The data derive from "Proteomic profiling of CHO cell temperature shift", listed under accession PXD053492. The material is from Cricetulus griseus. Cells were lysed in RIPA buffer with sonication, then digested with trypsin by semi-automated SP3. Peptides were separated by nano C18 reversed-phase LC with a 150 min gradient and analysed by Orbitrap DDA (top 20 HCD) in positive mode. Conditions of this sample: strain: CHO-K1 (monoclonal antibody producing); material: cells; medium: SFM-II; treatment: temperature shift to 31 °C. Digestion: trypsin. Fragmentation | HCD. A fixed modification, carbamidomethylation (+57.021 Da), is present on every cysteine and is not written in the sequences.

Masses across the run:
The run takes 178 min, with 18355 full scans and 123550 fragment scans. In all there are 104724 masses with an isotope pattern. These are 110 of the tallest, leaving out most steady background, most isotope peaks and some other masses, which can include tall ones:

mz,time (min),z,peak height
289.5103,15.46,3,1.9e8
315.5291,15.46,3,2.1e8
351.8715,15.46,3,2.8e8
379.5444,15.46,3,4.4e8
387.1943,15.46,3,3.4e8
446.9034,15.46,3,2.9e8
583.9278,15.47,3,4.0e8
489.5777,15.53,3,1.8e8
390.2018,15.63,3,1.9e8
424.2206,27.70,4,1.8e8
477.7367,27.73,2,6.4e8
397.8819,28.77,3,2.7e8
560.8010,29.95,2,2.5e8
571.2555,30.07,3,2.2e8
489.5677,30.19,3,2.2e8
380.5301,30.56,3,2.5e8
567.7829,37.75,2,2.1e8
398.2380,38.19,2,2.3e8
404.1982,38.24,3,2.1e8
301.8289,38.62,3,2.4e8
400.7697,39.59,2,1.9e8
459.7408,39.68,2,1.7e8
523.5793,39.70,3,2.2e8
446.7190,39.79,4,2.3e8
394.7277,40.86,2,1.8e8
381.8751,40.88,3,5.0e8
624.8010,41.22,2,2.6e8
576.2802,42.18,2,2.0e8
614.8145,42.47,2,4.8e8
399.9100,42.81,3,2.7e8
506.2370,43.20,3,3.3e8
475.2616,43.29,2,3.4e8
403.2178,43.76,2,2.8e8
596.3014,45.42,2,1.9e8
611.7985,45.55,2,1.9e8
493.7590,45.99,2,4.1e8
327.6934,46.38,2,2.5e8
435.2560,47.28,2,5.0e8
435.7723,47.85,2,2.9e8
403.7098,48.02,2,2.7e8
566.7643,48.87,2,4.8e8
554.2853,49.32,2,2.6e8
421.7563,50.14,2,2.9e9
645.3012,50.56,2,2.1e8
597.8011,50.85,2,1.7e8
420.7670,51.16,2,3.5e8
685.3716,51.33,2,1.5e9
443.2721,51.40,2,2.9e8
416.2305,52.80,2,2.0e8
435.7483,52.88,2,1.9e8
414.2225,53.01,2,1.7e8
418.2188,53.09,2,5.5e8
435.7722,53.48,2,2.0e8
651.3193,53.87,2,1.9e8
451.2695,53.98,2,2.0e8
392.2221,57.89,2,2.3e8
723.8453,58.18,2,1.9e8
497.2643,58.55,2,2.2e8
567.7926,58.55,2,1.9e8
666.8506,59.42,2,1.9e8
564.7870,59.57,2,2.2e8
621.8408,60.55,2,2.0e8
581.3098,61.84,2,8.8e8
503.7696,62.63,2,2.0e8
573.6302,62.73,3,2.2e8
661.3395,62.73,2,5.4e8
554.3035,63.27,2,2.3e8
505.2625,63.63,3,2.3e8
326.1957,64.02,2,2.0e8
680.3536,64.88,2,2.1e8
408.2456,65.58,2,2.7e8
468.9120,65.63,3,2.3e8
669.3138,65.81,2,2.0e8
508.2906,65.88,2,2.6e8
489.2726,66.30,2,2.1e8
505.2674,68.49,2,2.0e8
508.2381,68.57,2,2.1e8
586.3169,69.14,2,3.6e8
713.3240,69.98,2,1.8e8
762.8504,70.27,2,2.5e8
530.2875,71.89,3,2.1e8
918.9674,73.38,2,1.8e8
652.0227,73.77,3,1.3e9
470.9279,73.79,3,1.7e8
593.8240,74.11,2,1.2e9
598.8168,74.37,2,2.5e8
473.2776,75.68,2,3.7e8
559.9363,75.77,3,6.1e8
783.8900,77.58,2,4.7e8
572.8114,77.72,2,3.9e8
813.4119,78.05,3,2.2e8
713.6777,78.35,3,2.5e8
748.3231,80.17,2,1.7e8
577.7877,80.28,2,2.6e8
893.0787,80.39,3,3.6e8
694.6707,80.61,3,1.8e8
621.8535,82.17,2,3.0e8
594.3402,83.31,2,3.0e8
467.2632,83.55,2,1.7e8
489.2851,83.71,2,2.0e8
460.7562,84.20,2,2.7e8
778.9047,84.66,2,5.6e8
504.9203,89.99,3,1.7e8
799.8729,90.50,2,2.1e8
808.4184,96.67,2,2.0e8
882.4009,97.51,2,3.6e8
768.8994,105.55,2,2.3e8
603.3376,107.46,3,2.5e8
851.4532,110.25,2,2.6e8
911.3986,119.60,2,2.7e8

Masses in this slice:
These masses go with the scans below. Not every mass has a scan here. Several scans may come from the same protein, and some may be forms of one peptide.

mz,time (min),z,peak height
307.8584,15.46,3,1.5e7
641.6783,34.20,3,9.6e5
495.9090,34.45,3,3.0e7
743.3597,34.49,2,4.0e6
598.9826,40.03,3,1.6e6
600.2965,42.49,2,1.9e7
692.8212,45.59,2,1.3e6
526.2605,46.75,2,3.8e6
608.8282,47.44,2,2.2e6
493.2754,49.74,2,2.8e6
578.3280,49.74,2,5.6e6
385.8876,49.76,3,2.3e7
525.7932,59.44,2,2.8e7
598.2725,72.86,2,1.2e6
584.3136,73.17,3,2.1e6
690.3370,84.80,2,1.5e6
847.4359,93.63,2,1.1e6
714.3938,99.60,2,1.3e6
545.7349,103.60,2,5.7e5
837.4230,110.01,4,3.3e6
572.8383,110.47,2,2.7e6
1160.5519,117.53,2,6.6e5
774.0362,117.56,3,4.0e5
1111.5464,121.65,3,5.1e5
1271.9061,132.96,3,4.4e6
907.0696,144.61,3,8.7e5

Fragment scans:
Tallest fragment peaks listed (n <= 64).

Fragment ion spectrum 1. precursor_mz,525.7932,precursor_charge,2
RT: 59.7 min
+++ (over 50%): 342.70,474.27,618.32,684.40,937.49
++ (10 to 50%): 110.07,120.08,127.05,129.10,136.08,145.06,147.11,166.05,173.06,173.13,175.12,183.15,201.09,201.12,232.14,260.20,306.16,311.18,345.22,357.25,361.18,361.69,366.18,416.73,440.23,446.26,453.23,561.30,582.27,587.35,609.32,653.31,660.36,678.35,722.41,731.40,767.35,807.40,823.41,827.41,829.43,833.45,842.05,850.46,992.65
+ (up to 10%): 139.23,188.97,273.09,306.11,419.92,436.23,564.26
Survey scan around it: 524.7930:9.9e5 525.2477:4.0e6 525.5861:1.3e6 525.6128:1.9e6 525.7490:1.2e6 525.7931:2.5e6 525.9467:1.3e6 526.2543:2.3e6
Possible peptides: {"ISQLYGELK": "99%"}
Marked peaks: y1-H2O (129.10), imm Y (136.08), y1 (147.11), a2 (173.13), b2 (201.12), y2 (260.20), y7-H2O++ (416.73), y4 (446.26), y5 (609.32), y6 (722.41), y7-NH3 (833.45), y7 (850.46), y8 (937.49)

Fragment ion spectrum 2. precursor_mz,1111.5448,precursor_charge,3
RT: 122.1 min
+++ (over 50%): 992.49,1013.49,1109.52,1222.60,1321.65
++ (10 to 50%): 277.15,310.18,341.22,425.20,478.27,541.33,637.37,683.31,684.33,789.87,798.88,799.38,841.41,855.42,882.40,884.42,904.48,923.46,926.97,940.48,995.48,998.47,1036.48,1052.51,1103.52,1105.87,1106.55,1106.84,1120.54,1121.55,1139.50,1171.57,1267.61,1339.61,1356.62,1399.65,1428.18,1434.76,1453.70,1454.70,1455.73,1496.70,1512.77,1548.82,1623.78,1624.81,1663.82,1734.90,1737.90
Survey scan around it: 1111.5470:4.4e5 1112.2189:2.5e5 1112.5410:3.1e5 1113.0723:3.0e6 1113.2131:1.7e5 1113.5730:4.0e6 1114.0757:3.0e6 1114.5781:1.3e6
Possible peptides: {"NIIHGSDSVESAEKEIGLWFQPEELVDYK": "99%"}
Marked peaks: y2 (310.18), b3 (341.22), y3 (425.20), b4 (478.27), y5 (637.37), b15-H2O++ (789.87), b15++ (798.88), b15++ isotope (799.38), b16++ (855.42), b9 (923.46), b18++ (940.48), y8 (992.49), b10 (1052.51), y9-NH3 (1103.52), p-NH3+++ (1105.87), y9 (1120.54), y9 isotope (1121.55), y10 (1267.61), b13 (1339.61), y24++ (1399.65), y25++ (1428.18), y11 (1453.70), b26++ (1454.70), y26++ (1496.70), y13 (1623.78)

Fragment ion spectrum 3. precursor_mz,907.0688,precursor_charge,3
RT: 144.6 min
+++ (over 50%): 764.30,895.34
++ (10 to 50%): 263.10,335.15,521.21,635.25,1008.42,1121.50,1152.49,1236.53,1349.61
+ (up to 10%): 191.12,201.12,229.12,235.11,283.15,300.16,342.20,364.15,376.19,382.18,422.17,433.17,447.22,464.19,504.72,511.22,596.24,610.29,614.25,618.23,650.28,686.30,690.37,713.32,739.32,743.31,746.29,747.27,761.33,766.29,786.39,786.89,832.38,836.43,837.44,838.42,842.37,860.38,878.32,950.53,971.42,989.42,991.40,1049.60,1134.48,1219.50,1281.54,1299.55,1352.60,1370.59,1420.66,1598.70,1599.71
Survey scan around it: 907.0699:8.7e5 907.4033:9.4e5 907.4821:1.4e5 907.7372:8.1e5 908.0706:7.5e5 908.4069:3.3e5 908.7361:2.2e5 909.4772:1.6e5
Possible peptides: {"FDTSYFVEYFALDLLMENGECR": "99%"}
Marked peaks: internal VE-CO (201.12), internal VE (229.12), a2 (235.11), b2 (263.10), internal ALD (300.16), y2 (335.15), internal LDL (342.20), b3 (364.15), internal FVE (376.19), internal YFA (382.18), b4-H2O (433.17), internal FALD (447.22), y3 (464.19), y8++ (504.72), internal EYFA (511.22), y4 (521.21), b5-H2O (596.24), b5 (614.25), y5-NH3 (618.23), y5 (635.25), b6-H2O (743.31), y6-H2O (746.29), y6-NH3 (747.27), y6 (764.30), a7 (832.38), b7-H2O (842.37), b7 (860.38), y7-NH3 (878.32), y7 (895.34), b8-H2O (971.42), b8 (989.42), y8-NH3 (991.40), y8 (1008.42), y9 (1121.50), b9-H2O (1134.48), b9 (1152.49), y10-NH3 (1219.50), y10 (1236.53), b10-H2O (1281.54), b10 (1299.55), y11 (1349.61), b11-H2O (1352.60), b11 (1370.59), y12 (1420.66), b13 (1598.70), b13 isotope (1599.71)

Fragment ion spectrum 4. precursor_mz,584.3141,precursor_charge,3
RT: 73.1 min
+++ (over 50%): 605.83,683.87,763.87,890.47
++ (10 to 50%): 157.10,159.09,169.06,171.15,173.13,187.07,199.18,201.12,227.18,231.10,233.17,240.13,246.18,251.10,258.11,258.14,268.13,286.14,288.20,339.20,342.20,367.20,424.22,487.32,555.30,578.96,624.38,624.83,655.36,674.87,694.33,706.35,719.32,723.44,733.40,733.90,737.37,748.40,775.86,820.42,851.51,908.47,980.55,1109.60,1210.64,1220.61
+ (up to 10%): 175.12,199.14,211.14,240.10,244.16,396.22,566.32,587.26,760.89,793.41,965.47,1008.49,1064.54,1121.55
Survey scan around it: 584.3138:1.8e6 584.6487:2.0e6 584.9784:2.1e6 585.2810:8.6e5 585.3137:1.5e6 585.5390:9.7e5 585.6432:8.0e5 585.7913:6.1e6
Possible peptides: {"EGVVGVTEEQVHQIVK": "99%"}
Marked peaks: internal GV (157.10), b2-H2O (169.06), internal VV-CO (171.15), internal VT-CO (173.13), b2 (187.07), internal VV (199.14), internal VT (201.12), internal TE (231.10), y4++ (244.16), y2 (246.18), internal EQ (258.11), a3 (258.14), b3-H2O (268.13), b3 (286.14), b4-H2O (367.20), b5-H2O (424.22), y4 (487.32), y9++ (555.30), y10++ (605.83), y5 (624.38), y11++ (655.36), y12-H2O++ (674.87), y12++ (683.87), y6 (723.44), y13++ (733.40), y13++ isotope (733.90), y7 (851.51), y8 (980.55), y9 (1109.60), y10 (1210.64)

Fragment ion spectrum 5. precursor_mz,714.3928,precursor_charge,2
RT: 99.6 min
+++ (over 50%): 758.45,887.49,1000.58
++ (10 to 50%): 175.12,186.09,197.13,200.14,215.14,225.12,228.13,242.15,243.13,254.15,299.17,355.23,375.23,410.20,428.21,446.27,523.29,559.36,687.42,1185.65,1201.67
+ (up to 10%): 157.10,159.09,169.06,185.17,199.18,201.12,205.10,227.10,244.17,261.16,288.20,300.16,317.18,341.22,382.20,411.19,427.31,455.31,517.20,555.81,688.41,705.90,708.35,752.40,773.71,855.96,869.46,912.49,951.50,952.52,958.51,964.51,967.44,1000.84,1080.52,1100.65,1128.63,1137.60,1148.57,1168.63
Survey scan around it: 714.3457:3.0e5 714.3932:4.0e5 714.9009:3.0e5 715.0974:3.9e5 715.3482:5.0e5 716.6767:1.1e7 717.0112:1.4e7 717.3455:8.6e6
Possible peptides: {"ELGQLEAQLASLR": "99%"}
Marked peaks: y1 (175.12), internal GQ (186.09), internal SL (201.12), a2 (215.14), b2-H2O (225.12), internal QL (242.15), b2 (243.13), y2 (288.20), internal LGQ (299.17), y3 (375.23), b4-H2O (410.20), b4-NH3 (411.19), b4 (428.21), y4 (446.27), b5-H2O (523.29), y10-H2O++ (555.81), y5 (559.36), y6 (687.42), y7 (758.45), y8 (887.49), b9-H2O (964.51), y9 (1000.58), y10 (1128.63), y11-NH3 (1168.63), y11 (1185.65)

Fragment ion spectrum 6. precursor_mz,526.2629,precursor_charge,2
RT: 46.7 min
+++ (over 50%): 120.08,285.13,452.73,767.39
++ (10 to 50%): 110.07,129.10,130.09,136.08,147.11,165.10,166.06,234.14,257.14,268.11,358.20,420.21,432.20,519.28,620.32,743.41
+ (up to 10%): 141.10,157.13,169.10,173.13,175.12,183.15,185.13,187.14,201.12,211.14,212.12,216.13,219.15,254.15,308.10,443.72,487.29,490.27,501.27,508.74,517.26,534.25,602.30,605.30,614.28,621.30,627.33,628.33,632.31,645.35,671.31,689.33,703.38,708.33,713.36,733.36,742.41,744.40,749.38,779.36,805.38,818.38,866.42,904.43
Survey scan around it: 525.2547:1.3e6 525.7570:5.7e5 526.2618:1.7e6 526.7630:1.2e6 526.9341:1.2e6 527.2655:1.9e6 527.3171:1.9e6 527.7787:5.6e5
Possible peptides: {"FHFTVGESK": "99%"}
Marked peaks: imm H (110.07), imm F (120.08), y1-H2O (129.10), y1-NH3 (130.09), y1 (147.11), internal TV-CO (173.13), internal TV (201.12), y2-H2O (216.13), y2 (234.14), a2 (257.14), b2 (285.13), y4 (420.21), b3 (432.20), y8-H2O++ (443.72), y8++ (452.73), y5-H2O (501.27), p-H2O++ (517.26), y5 (519.28), y6 (620.32), y7-H2O (749.38), y7 (767.39), b7 (818.38)

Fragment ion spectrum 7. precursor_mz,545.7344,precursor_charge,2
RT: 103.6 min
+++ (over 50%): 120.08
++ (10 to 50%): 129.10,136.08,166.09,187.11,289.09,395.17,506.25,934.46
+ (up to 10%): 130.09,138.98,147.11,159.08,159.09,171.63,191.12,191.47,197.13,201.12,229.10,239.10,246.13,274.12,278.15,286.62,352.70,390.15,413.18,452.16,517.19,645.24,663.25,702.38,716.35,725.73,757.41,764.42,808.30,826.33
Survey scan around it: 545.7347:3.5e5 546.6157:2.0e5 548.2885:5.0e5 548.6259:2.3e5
Possible peptides: {"SWTCQYVF": "95%"}
Marked peaks: imm F (120.08), imm Y (136.08), imm W (159.09), y1 (166.09), a2 (246.13), b2 (274.12), internal CQ (289.09), internal TCQ (390.15), internal CQY (452.16), b4-H2O (517.19), b5-H2O (645.24), b5 (663.25), b6-H2O (808.30), b6 (826.33)

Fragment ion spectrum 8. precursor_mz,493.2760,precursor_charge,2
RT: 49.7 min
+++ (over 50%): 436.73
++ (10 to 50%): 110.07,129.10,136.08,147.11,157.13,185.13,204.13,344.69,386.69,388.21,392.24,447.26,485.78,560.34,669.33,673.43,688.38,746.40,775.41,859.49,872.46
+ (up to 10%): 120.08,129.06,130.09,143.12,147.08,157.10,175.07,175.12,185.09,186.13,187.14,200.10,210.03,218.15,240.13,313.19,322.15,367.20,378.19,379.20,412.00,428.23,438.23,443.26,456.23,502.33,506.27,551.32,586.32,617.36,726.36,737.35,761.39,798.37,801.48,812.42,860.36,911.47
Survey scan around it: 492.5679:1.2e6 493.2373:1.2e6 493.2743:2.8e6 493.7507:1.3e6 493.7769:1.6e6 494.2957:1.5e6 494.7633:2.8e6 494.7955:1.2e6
Possible peptides: {"IPSHLAYGK": "99%"}
Marked peaks: imm H (110.07), y1-H2O (129.10), y1-NH3 (130.09), imm Y (136.08), y1 (147.11), internal PS-CO (157.10), internal LA-CO (157.13), internal PS (185.09), internal LA (185.13), y2 (204.13), y6++ (344.69), y3 (367.20), y7-H2O++ (379.20), y7++ (388.21), y8-NH3++ (428.23), y8++ (436.73), y4 (438.23), internal PSHLA (506.27), y5 (551.32), internal PSHLAY (669.33), y6 (688.38), y7 (775.41), y8 (872.46)

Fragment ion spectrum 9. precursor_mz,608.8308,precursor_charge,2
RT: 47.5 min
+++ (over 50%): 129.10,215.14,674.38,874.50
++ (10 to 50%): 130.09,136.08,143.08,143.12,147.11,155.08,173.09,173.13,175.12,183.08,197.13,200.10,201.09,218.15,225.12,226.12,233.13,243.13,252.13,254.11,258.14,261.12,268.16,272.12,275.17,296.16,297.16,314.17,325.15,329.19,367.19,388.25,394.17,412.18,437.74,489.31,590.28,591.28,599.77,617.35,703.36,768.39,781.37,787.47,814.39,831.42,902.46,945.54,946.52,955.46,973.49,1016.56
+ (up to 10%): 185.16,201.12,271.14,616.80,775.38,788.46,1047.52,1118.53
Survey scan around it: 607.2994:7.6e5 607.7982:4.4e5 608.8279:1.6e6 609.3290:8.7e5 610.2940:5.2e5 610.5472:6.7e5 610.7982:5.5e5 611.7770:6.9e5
Possible peptides: {"EAAASLGQTLQK": "99%"}
Marked peaks: y1-H2O (129.10), y1-NH3 (130.09), y1 (147.11), a2 (173.09), b2-H2O (183.08), b2 (201.09), b3-H2O (254.11), y2-NH3 (258.14), b3 (272.12), y2 (275.17), b4-H2O (325.15), y3 (388.25), b5-H2O (412.18), y4 (489.31), y6 (674.38), y7 (787.47), y8 (874.50), y9 (945.54), y10 (1016.56)
Likely interfering peptide: ELAAQLNEEAK/2 at m/z 608.31, with y2 (218.15), b2 (243.13), b3 (314.17), y5 (590.28), y6 (703.36), y7 (831.42), y8 (902.46), y9 (973.49)

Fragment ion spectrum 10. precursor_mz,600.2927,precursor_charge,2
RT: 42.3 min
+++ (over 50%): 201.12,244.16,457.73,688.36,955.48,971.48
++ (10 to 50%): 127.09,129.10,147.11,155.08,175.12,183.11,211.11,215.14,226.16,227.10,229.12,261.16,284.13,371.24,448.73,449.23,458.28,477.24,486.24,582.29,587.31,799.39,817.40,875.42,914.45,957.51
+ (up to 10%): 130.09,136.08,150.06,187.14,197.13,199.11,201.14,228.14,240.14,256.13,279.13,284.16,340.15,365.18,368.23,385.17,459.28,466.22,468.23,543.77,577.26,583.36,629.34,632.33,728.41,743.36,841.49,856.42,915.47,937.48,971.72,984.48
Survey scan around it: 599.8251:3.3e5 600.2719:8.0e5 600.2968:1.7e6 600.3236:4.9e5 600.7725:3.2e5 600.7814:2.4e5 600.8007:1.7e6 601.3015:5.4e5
Possible peptides: {"EVGPETESPVR": "99%"}
Marked peaks: internal GP-CO (127.09), internal GP (155.08), y1 (175.12), internal PV (197.13), internal PE-CO (199.11), a2 (201.12), b2-H2O (211.11), internal PE (227.10), b2 (229.12), internal GPE (284.13), internal SPV (284.16), b4-H2O (365.18), y3 (371.24), internal GPET (385.17), y8-H2O++ (448.73), y8++ (457.73), y9-H2O++ (477.24), y9++ (486.24), y5 (587.31), y6 (688.36), y7-H2O (799.39), y7 (817.40), y8 (914.45), y9 (971.48)

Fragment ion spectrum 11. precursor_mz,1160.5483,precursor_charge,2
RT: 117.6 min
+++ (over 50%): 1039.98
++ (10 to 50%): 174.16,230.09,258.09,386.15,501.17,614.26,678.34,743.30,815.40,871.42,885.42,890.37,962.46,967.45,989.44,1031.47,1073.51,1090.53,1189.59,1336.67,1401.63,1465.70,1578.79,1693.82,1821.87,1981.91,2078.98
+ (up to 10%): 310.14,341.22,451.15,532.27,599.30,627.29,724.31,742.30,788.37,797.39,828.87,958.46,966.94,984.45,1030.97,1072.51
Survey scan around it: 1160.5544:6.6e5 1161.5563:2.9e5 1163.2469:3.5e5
Possible peptides: {"AGLPCQDLEFVQFHPTGIYGA": "99%"}
Marked peaks: internal PC-CO (230.09), internal PC (258.09), y3 (310.14), internal PCQ (386.15), internal PCQD (501.17), internal PTGIY (532.27), internal PCQDL (614.26), b6 (627.29), y7 (678.34), b7-H2O (724.31), internal PCQDLE (743.30), y8-H2O (797.39), y8 (815.40), y9 (962.46), b9 (984.45), y18-H2O++ (1030.97), y18-NH3++ (1031.47), y18++ (1039.98), y10-H2O (1072.51), y10-NH3 (1073.51), y10 (1090.53), y11 (1189.59), y12 (1336.67), y13 (1465.70), y14 (1578.79), y15 (1693.82), y16 (1821.87), y17 (1981.91)

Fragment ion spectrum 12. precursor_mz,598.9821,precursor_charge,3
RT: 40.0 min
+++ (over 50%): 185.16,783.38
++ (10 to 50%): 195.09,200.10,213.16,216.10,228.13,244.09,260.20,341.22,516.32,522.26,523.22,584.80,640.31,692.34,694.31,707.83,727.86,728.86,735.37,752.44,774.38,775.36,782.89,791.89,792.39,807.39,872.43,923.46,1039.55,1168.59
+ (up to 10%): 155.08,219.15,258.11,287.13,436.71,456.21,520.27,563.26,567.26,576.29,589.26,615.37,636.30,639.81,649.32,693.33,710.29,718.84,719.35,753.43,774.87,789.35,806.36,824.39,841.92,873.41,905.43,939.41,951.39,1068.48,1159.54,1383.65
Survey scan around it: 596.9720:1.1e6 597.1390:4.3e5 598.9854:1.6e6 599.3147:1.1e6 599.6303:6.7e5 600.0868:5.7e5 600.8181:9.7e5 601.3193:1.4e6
Possible peptides: {"IVQASQESEAHVQQLK": "99%"}
Marked peaks: a2 (185.16), internal QA (200.10), b2 (213.16), internal SQ (216.10), internal VQ (228.13), internal QE (258.11), y2 (260.20), internal QAS (287.13), b3 (341.22), y4 (516.32), y9++ (520.27), y10-NH3++ (576.29), y10++ (584.80), y5 (615.37), y11-H2O++ (639.81), b12++ (640.31), y12++ (692.34), y13-NH3++ (719.35), y13++ (727.86), y6 (752.44), y14-H2O++ (782.89), y14-NH3++ (783.38), y14++ (791.89), y14++ isotope (792.39), y9 (1039.55), y10 (1168.59)

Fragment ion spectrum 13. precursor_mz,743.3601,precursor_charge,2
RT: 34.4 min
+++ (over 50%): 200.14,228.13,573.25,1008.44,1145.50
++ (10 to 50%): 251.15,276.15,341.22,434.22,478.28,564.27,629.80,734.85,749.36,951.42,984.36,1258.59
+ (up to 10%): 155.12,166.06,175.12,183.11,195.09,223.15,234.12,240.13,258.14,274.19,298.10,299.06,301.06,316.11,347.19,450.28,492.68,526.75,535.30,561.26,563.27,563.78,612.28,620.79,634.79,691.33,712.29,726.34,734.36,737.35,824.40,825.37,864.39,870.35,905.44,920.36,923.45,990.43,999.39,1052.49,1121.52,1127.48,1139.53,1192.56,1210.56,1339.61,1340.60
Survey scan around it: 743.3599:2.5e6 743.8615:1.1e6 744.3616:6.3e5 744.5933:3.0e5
Relative to scan 2, the neutral mass is about 1846.91 Da lighter. The peaks in common include that scan's b3, b4, b9, b10 and b13. Shifted by that mass, divided by the ion's charge: scan 2's y26++ to 573.25 (y11++ here).
Possible peptides: {"NIIHGSDSVESAEK": "99%"}
Marked peaks: internal HG (195.09), a2 (200.14), internal IH-CO (223.15), b2 (228.13), internal IH (251.15), y2-H2O (258.14), y2 (276.15), b3 (341.22), y3 (347.19), y4 (434.22), a4 (450.28), b4 (478.28), b10++ (526.75), b5 (535.30), b11-H2O++ (561.26), y5 (563.27), y11++ (573.25), y12-H2O++ (620.79), y12++ (629.80), p-H2O++ (734.36), p-NH3++ (734.85), b7 (737.35), y7 (749.36), y8 (864.39), b9-H2O (905.44), b9 (923.45), y9 (951.42), y10-H2O (990.43), y10 (1008.44), b10 (1052.49), b11-H2O (1121.52), b11 (1139.53), y11 (1145.50), b12-H2O (1192.56), b12 (1210.56), y12 (1258.59), b13 (1339.61)

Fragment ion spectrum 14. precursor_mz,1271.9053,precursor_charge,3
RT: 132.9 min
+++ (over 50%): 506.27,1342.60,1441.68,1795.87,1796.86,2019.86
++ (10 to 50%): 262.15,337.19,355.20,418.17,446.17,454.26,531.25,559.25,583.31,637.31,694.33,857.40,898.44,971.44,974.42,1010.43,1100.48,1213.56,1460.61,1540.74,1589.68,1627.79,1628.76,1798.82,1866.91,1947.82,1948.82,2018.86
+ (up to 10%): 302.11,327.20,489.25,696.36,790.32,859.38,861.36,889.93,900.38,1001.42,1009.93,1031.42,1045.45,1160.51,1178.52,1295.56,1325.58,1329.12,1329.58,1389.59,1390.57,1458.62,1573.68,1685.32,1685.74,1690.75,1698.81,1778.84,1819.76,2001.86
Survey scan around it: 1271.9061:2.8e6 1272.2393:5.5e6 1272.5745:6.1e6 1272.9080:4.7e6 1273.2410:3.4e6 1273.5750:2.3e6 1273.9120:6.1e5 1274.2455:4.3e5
Possible peptides: {"GSDWLGDQDAIHYMTEQAPASVVELENYGMPFSR": "99%"}
Marked peaks: y2 (262.15), internal DW (302.11), internal PASV (355.20), a4 (418.17), b4 (446.17), internal PASVV (454.26), y4-NH3 (489.25), y4 (506.27), a5 (531.25), b5 (559.25), internal PASVVE (583.31), y5 (637.31), y6 (694.33), y7 (857.40), y16-NH3++ (889.93), y16++ (898.44), y8 (971.44), b17++ (974.42), b18-NH3++ (1001.42), b18++ (1009.93), b18++ isotope (1010.43), y9 (1100.48), b22-NH3++ (1178.52), y10 (1213.56), b12 (1295.56), y11-NH3 (1325.58), y11 (1342.60), y12 (1441.68), b13 (1458.62), y13 (1540.74), b14 (1589.68), y14 (1627.79), y15 (1698.81), y16-NH3 (1778.84), y16 (1795.87), y16 isotope (1796.86), b16 (1819.76), y17 (1866.91), b17 (1947.82), b17 isotope (1948.82), b18 (2018.86), b18 isotope (2019.86)

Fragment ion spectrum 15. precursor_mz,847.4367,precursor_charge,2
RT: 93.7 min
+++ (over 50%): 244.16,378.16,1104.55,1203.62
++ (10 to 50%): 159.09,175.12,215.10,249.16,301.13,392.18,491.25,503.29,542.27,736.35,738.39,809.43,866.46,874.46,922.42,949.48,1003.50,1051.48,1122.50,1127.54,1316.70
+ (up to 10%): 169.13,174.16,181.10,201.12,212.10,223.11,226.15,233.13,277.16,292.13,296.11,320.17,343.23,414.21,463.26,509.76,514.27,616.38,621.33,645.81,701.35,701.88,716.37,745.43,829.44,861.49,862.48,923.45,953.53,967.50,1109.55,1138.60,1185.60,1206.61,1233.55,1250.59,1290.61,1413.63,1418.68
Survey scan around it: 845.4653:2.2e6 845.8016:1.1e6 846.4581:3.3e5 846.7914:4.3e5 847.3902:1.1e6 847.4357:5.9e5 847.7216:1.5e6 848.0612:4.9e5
Possible peptides: {"VDYIVTEEEINLTR": "99%"}
Marked peaks: y1 (175.12), b2 (215.10), b3 (378.16), internal DYI (392.18), a4 (463.26), b4 (491.25), y4 (503.29), y5 (616.38), y6 (745.43), y7 (874.46), y8 (1003.50), y9 (1104.55), y10-H2O (1185.60), y10 (1203.62), y11 (1316.70)

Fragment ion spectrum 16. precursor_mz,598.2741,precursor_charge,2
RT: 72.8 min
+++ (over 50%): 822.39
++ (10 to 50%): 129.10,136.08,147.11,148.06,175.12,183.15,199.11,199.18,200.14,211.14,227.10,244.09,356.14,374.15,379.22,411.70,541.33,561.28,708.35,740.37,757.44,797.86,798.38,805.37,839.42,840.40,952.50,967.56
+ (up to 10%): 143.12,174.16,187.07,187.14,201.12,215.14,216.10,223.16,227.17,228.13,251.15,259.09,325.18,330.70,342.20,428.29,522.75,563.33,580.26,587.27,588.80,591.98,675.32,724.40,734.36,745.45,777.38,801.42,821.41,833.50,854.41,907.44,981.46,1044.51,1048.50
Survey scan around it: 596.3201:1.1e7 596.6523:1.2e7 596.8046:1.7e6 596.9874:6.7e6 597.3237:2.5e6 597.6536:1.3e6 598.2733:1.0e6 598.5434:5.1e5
Possible peptides: {"KPGMFFNPEE": "60%"}
Marked peaks: y1 (148.06), y2-H2O (259.09), y3-H2O (356.14), y3 (374.15), b7++ (411.70), b5 (561.28), b6 (708.35), b7-NH3 (805.37), b7 (822.39), b9 (1048.50)

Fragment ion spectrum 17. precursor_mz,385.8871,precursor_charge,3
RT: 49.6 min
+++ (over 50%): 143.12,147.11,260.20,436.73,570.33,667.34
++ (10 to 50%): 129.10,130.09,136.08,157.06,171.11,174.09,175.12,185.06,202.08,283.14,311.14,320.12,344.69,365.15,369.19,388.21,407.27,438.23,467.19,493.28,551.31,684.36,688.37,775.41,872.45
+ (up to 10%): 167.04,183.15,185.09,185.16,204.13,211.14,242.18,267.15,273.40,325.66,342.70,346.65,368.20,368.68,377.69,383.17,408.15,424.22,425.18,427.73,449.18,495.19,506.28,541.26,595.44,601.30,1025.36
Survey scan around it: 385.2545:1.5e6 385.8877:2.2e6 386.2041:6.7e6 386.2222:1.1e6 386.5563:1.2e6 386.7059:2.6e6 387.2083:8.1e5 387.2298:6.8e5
Compared with scan 8, the neutral mass is about 170.10 Da heavier. The two peak together, so the shorter may have broken off the longer in the ion source. Shared peaks include scan 8's y4, y5, y6, y6++, y7, y7++, y8 and y8++.
Possible peptides: {"AVIPSHLAYGK": "99%"}
Marked peaks: y1-H2O (129.10), y1-NH3 (130.09), imm Y (136.08), a2 (143.12), y1 (147.11), b2 (171.11), internal PS (185.09), y2 (204.13), internal IP (211.14), y6++ (344.69), y7++ (388.21), y8-H2O++ (427.73), y8++ (436.73), y4 (438.23), y9++ (493.28), y5 (551.31), y6 (688.37), y7 (775.41), y8 (872.45)

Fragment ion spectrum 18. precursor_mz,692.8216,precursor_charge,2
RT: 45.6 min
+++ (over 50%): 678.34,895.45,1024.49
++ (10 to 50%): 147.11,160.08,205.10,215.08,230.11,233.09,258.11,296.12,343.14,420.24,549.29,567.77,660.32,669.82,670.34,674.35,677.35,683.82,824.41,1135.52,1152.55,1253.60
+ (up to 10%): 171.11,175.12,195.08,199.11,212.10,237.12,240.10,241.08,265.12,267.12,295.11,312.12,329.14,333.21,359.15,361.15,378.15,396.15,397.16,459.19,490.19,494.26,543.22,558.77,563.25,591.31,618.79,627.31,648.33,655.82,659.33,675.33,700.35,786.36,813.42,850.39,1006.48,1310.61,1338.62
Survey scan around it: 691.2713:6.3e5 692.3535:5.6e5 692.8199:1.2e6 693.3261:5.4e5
Possible peptides: {"MTQEAFQESSVK": "99%"}
Marked peaks: y1 (147.11), a2 (205.10), internal TQ-H2O (212.10), b2-H2O (215.08), internal TQ (230.11), b2 (233.09), internal QE-H2O (240.10), internal QE (258.11), internal QEA (329.14), y3 (333.21), b3-H2O (343.14), internal TQE (359.15), b3 (361.15), y4 (420.24), b4 (490.19), b5-H2O (543.22), y5 (549.29), y10-H2O++ (567.77), y11-NH3++ (618.79), y11++ (627.31), y6-H2O (659.33), y6-NH3 (660.32), y6 (677.35), p-H2O++ (683.82), y7 (824.41), y8 (895.45), y9-H2O (1006.48), y9 (1024.49), y10-NH3 (1135.52), y10 (1152.55), y11 (1253.60)

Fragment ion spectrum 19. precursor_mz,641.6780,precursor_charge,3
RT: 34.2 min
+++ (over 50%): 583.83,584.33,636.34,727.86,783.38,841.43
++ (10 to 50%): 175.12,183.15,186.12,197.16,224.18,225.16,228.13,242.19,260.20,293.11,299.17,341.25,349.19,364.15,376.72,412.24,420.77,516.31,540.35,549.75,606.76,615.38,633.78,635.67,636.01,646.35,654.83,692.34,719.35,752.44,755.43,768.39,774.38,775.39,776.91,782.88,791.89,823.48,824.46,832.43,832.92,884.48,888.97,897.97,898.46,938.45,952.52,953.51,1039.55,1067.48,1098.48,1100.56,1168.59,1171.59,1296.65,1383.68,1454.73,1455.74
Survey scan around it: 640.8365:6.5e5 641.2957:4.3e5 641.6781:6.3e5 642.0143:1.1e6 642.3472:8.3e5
Compared with scan 12, this peptide measures about 128.09 Da heavier. Recurring here: that scan's y4, y5, y6, y9, y10, y12++, y13++ and y14++. Moved by the same mass: that scan's b2 to 341.25 (b3 here).
Possible peptides: {"KIVQASQESEAHVQQLK": "99%"}
Marked peaks: b2-H2O (224.18), b2-NH3 (225.16), internal VQ (228.13), b2 (242.19), y2 (260.20), internal VQA (299.17), b3 (341.25), y6++ (376.72), y7++ (412.24), y4 (516.31), b5 (540.35), y5 (615.38), p-H2O+++ (635.67), p-NH3+++ (636.01), p-NH3+++ isotope (636.34), b12++ (654.83), y12++ (692.34), y13-NH3++ (719.35), y13++ (727.86), y6 (752.44), b7 (755.43), b14++ (768.39), y14-H2O++ (782.88), y14-NH3++ (783.38), y14++ (791.89), y7 (823.48), b15++ (832.43), y15-NH3++ (832.92), y15++ (841.43), b8 (884.48), b16++ (888.97), y16++ (897.97), y8 (952.52), b9-H2O (953.51), y9 (1039.55), b10 (1100.56), y10 (1168.59), b11 (1171.59), y11 (1296.65), y12 (1383.68), y13 (1454.73), y13 isotope (1455.74)

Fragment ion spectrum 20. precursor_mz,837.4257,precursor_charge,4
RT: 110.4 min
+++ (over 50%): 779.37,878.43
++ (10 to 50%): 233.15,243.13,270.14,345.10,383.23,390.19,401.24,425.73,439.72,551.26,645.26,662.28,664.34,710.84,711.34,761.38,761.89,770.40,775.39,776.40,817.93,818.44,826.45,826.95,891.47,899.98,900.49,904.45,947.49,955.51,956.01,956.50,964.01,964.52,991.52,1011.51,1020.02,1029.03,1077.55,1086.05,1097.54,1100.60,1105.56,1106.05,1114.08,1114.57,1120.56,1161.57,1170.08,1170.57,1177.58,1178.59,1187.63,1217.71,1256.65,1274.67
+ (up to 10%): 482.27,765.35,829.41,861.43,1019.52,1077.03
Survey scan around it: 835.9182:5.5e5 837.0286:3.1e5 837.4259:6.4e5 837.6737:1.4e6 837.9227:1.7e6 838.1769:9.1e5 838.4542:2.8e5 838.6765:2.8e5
Possible peptides: {"ILLHPSTEHM(ox)VAQVFRLQQAHGGETSMRR isolated at M+1": "30%"}
Marked peaks: y6++ (390.19), y10++ (551.26), b12-H2O++ (664.34), y6-H2O (761.38), y6 (779.37), b21+++ (818.44), y15-H2O++ (878.43), b8 (891.47), y19-H2O++ (1077.03), y19-NH3++ (1077.55), y19++ (1086.05), b19-H2O++ (1114.08), b19-NH3++ (1114.57), b11-H2O (1256.65), b11 (1274.67)

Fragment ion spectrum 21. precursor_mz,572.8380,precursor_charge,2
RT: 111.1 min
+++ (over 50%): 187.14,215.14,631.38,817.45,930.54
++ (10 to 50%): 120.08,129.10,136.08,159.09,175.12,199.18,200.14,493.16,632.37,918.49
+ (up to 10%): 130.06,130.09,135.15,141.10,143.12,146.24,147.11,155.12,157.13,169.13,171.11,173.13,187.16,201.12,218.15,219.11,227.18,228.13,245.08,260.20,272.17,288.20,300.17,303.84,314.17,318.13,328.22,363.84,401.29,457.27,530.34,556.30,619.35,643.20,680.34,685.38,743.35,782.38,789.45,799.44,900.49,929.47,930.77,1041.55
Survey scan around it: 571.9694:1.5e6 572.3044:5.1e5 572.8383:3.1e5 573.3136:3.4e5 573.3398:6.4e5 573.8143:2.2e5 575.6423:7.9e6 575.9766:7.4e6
Possible peptides: {"TLLWTELIR": "99%"}
Marked peaks: imm W (159.09), y1 (175.12), a2 (187.14), internal LL-CO (199.18), b2 (215.14), internal LL (227.18), internal LW-CO (272.17), y2 (288.20), internal LW (300.17), b3 (328.22), y3 (401.29), y5 (631.38), y6-H2O (799.44), y6 (817.45), y7 (930.54)

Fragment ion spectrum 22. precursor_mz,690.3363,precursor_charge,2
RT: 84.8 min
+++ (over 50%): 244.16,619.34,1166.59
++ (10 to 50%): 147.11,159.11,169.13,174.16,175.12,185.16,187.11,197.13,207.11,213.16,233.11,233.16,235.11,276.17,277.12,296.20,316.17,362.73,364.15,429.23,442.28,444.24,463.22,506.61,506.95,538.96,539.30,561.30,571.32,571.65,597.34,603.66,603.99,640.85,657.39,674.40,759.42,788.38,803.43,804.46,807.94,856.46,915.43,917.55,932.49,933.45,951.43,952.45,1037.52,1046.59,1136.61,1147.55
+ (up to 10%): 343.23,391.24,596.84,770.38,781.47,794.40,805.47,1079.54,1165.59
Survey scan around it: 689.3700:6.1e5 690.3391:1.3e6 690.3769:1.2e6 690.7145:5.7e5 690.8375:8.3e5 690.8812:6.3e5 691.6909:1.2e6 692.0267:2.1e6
Possible peptides: {"VSDGISTQYPVVD": "50%"}
Marked peaks: a2 (159.11), b2 (187.11), y2 (233.11), y4 (429.23), b8 (788.38), b9 (951.43), b11 (1147.55)

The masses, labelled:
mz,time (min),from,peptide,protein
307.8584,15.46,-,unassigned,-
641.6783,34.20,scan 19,KIVQASQESEAHVQQLK,Sun2
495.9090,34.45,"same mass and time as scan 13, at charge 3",NIIHGSDSVESAEK,Nucleoside diphosphate kinase (G3HBD4)
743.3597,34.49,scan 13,NIIHGSDSVESAEK,Nucleoside diphosphate kinase (G3HBD4)
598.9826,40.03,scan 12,IVQASQESEAHVQQLK,Sun2
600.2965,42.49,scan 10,EVGPETESPVR,Fkbp11
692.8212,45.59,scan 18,MTQEAFQESSVK,Sun2
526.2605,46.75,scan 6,FHFTVGESK,Sdha
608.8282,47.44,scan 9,EAAASLGQTLQK,Sun2
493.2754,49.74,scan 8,IPSHLAYGK,Fkbp11
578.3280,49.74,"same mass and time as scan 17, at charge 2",AVIPSHLAYGK,Fkbp11
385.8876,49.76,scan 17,AVIPSHLAYGK,Fkbp11
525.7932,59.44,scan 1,ISQLYGELK,Sdha
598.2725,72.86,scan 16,KPGMFFNPEE (uncertain),"G6PD, if the peptide is right"
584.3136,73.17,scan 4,EGVVGVTEEQVHQIVK,Sun2
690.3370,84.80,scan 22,VSDGISTQYPVVD (uncertain),"Sdha, if the peptide is right"
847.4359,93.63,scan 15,VDYIVTEEEINLTR,Synaptojanin-2-binding protein (G3H1N0)
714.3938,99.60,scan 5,ELGQLEAQLASLR,Sun2
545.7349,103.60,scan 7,SWTCQYVF,SOAT1
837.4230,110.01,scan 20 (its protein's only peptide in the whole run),ILLHPSTEHM(ox)VAQVFRLQQAHGGETSMRR isolated at M+1 (only a guess),"Ambra1, if the peptide is right (rests on one peptide)"
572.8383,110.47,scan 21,TLLWTELIR,Ndufs8
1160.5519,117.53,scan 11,AGLPCQDLEFVQFHPTGIYGA,Sdha
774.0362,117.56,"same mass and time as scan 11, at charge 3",AGLPCQDLEFVQFHPTGIYGA,Sdha
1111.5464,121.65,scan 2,NIIHGSDSVESAEKEIGLWFQPEELVDYK,Nucleoside diphosphate kinase (G3HBD4)
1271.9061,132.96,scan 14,GSDWLGDQDAIHYMTEQAPASVVELENYGMPFSR,Sdha
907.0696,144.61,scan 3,FDTSYFVEYFALDLLMENGECR,Sdha

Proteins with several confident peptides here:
- Scans 1, 3, 6, 11 and 14: 5 peptides of Succinate dehydrogenase [ubiquinone] flavoprotein subunit, mitochondrial (Sdha, A0A3L7I877). These scans cover residues 33-41, 129-162, 211-232, 283-303 and 539-547 of its 664 residues. Scan 22 may belong here too.
- Scans 2 and 13: 2 peptides of Nucleoside diphosphate kinase (LOC100765914, G3HBD4). These scans cover residues 115-143 of its 152 residues.
- Scans 4, 5, 9, 12, 18 and 19: 6 peptides of Protein unc-84-like B (Sun2, G3I2J5). These scans cover residues 389-405, 411-435 and 519-546 of its 730 residues.
- Scans 8, 10 and 17: 3 peptides of peptidylprolyl isomerase (Fkbp11, A0A9J7FAH4). These scans cover residues 26-36 and 111-121 of its 221 residues.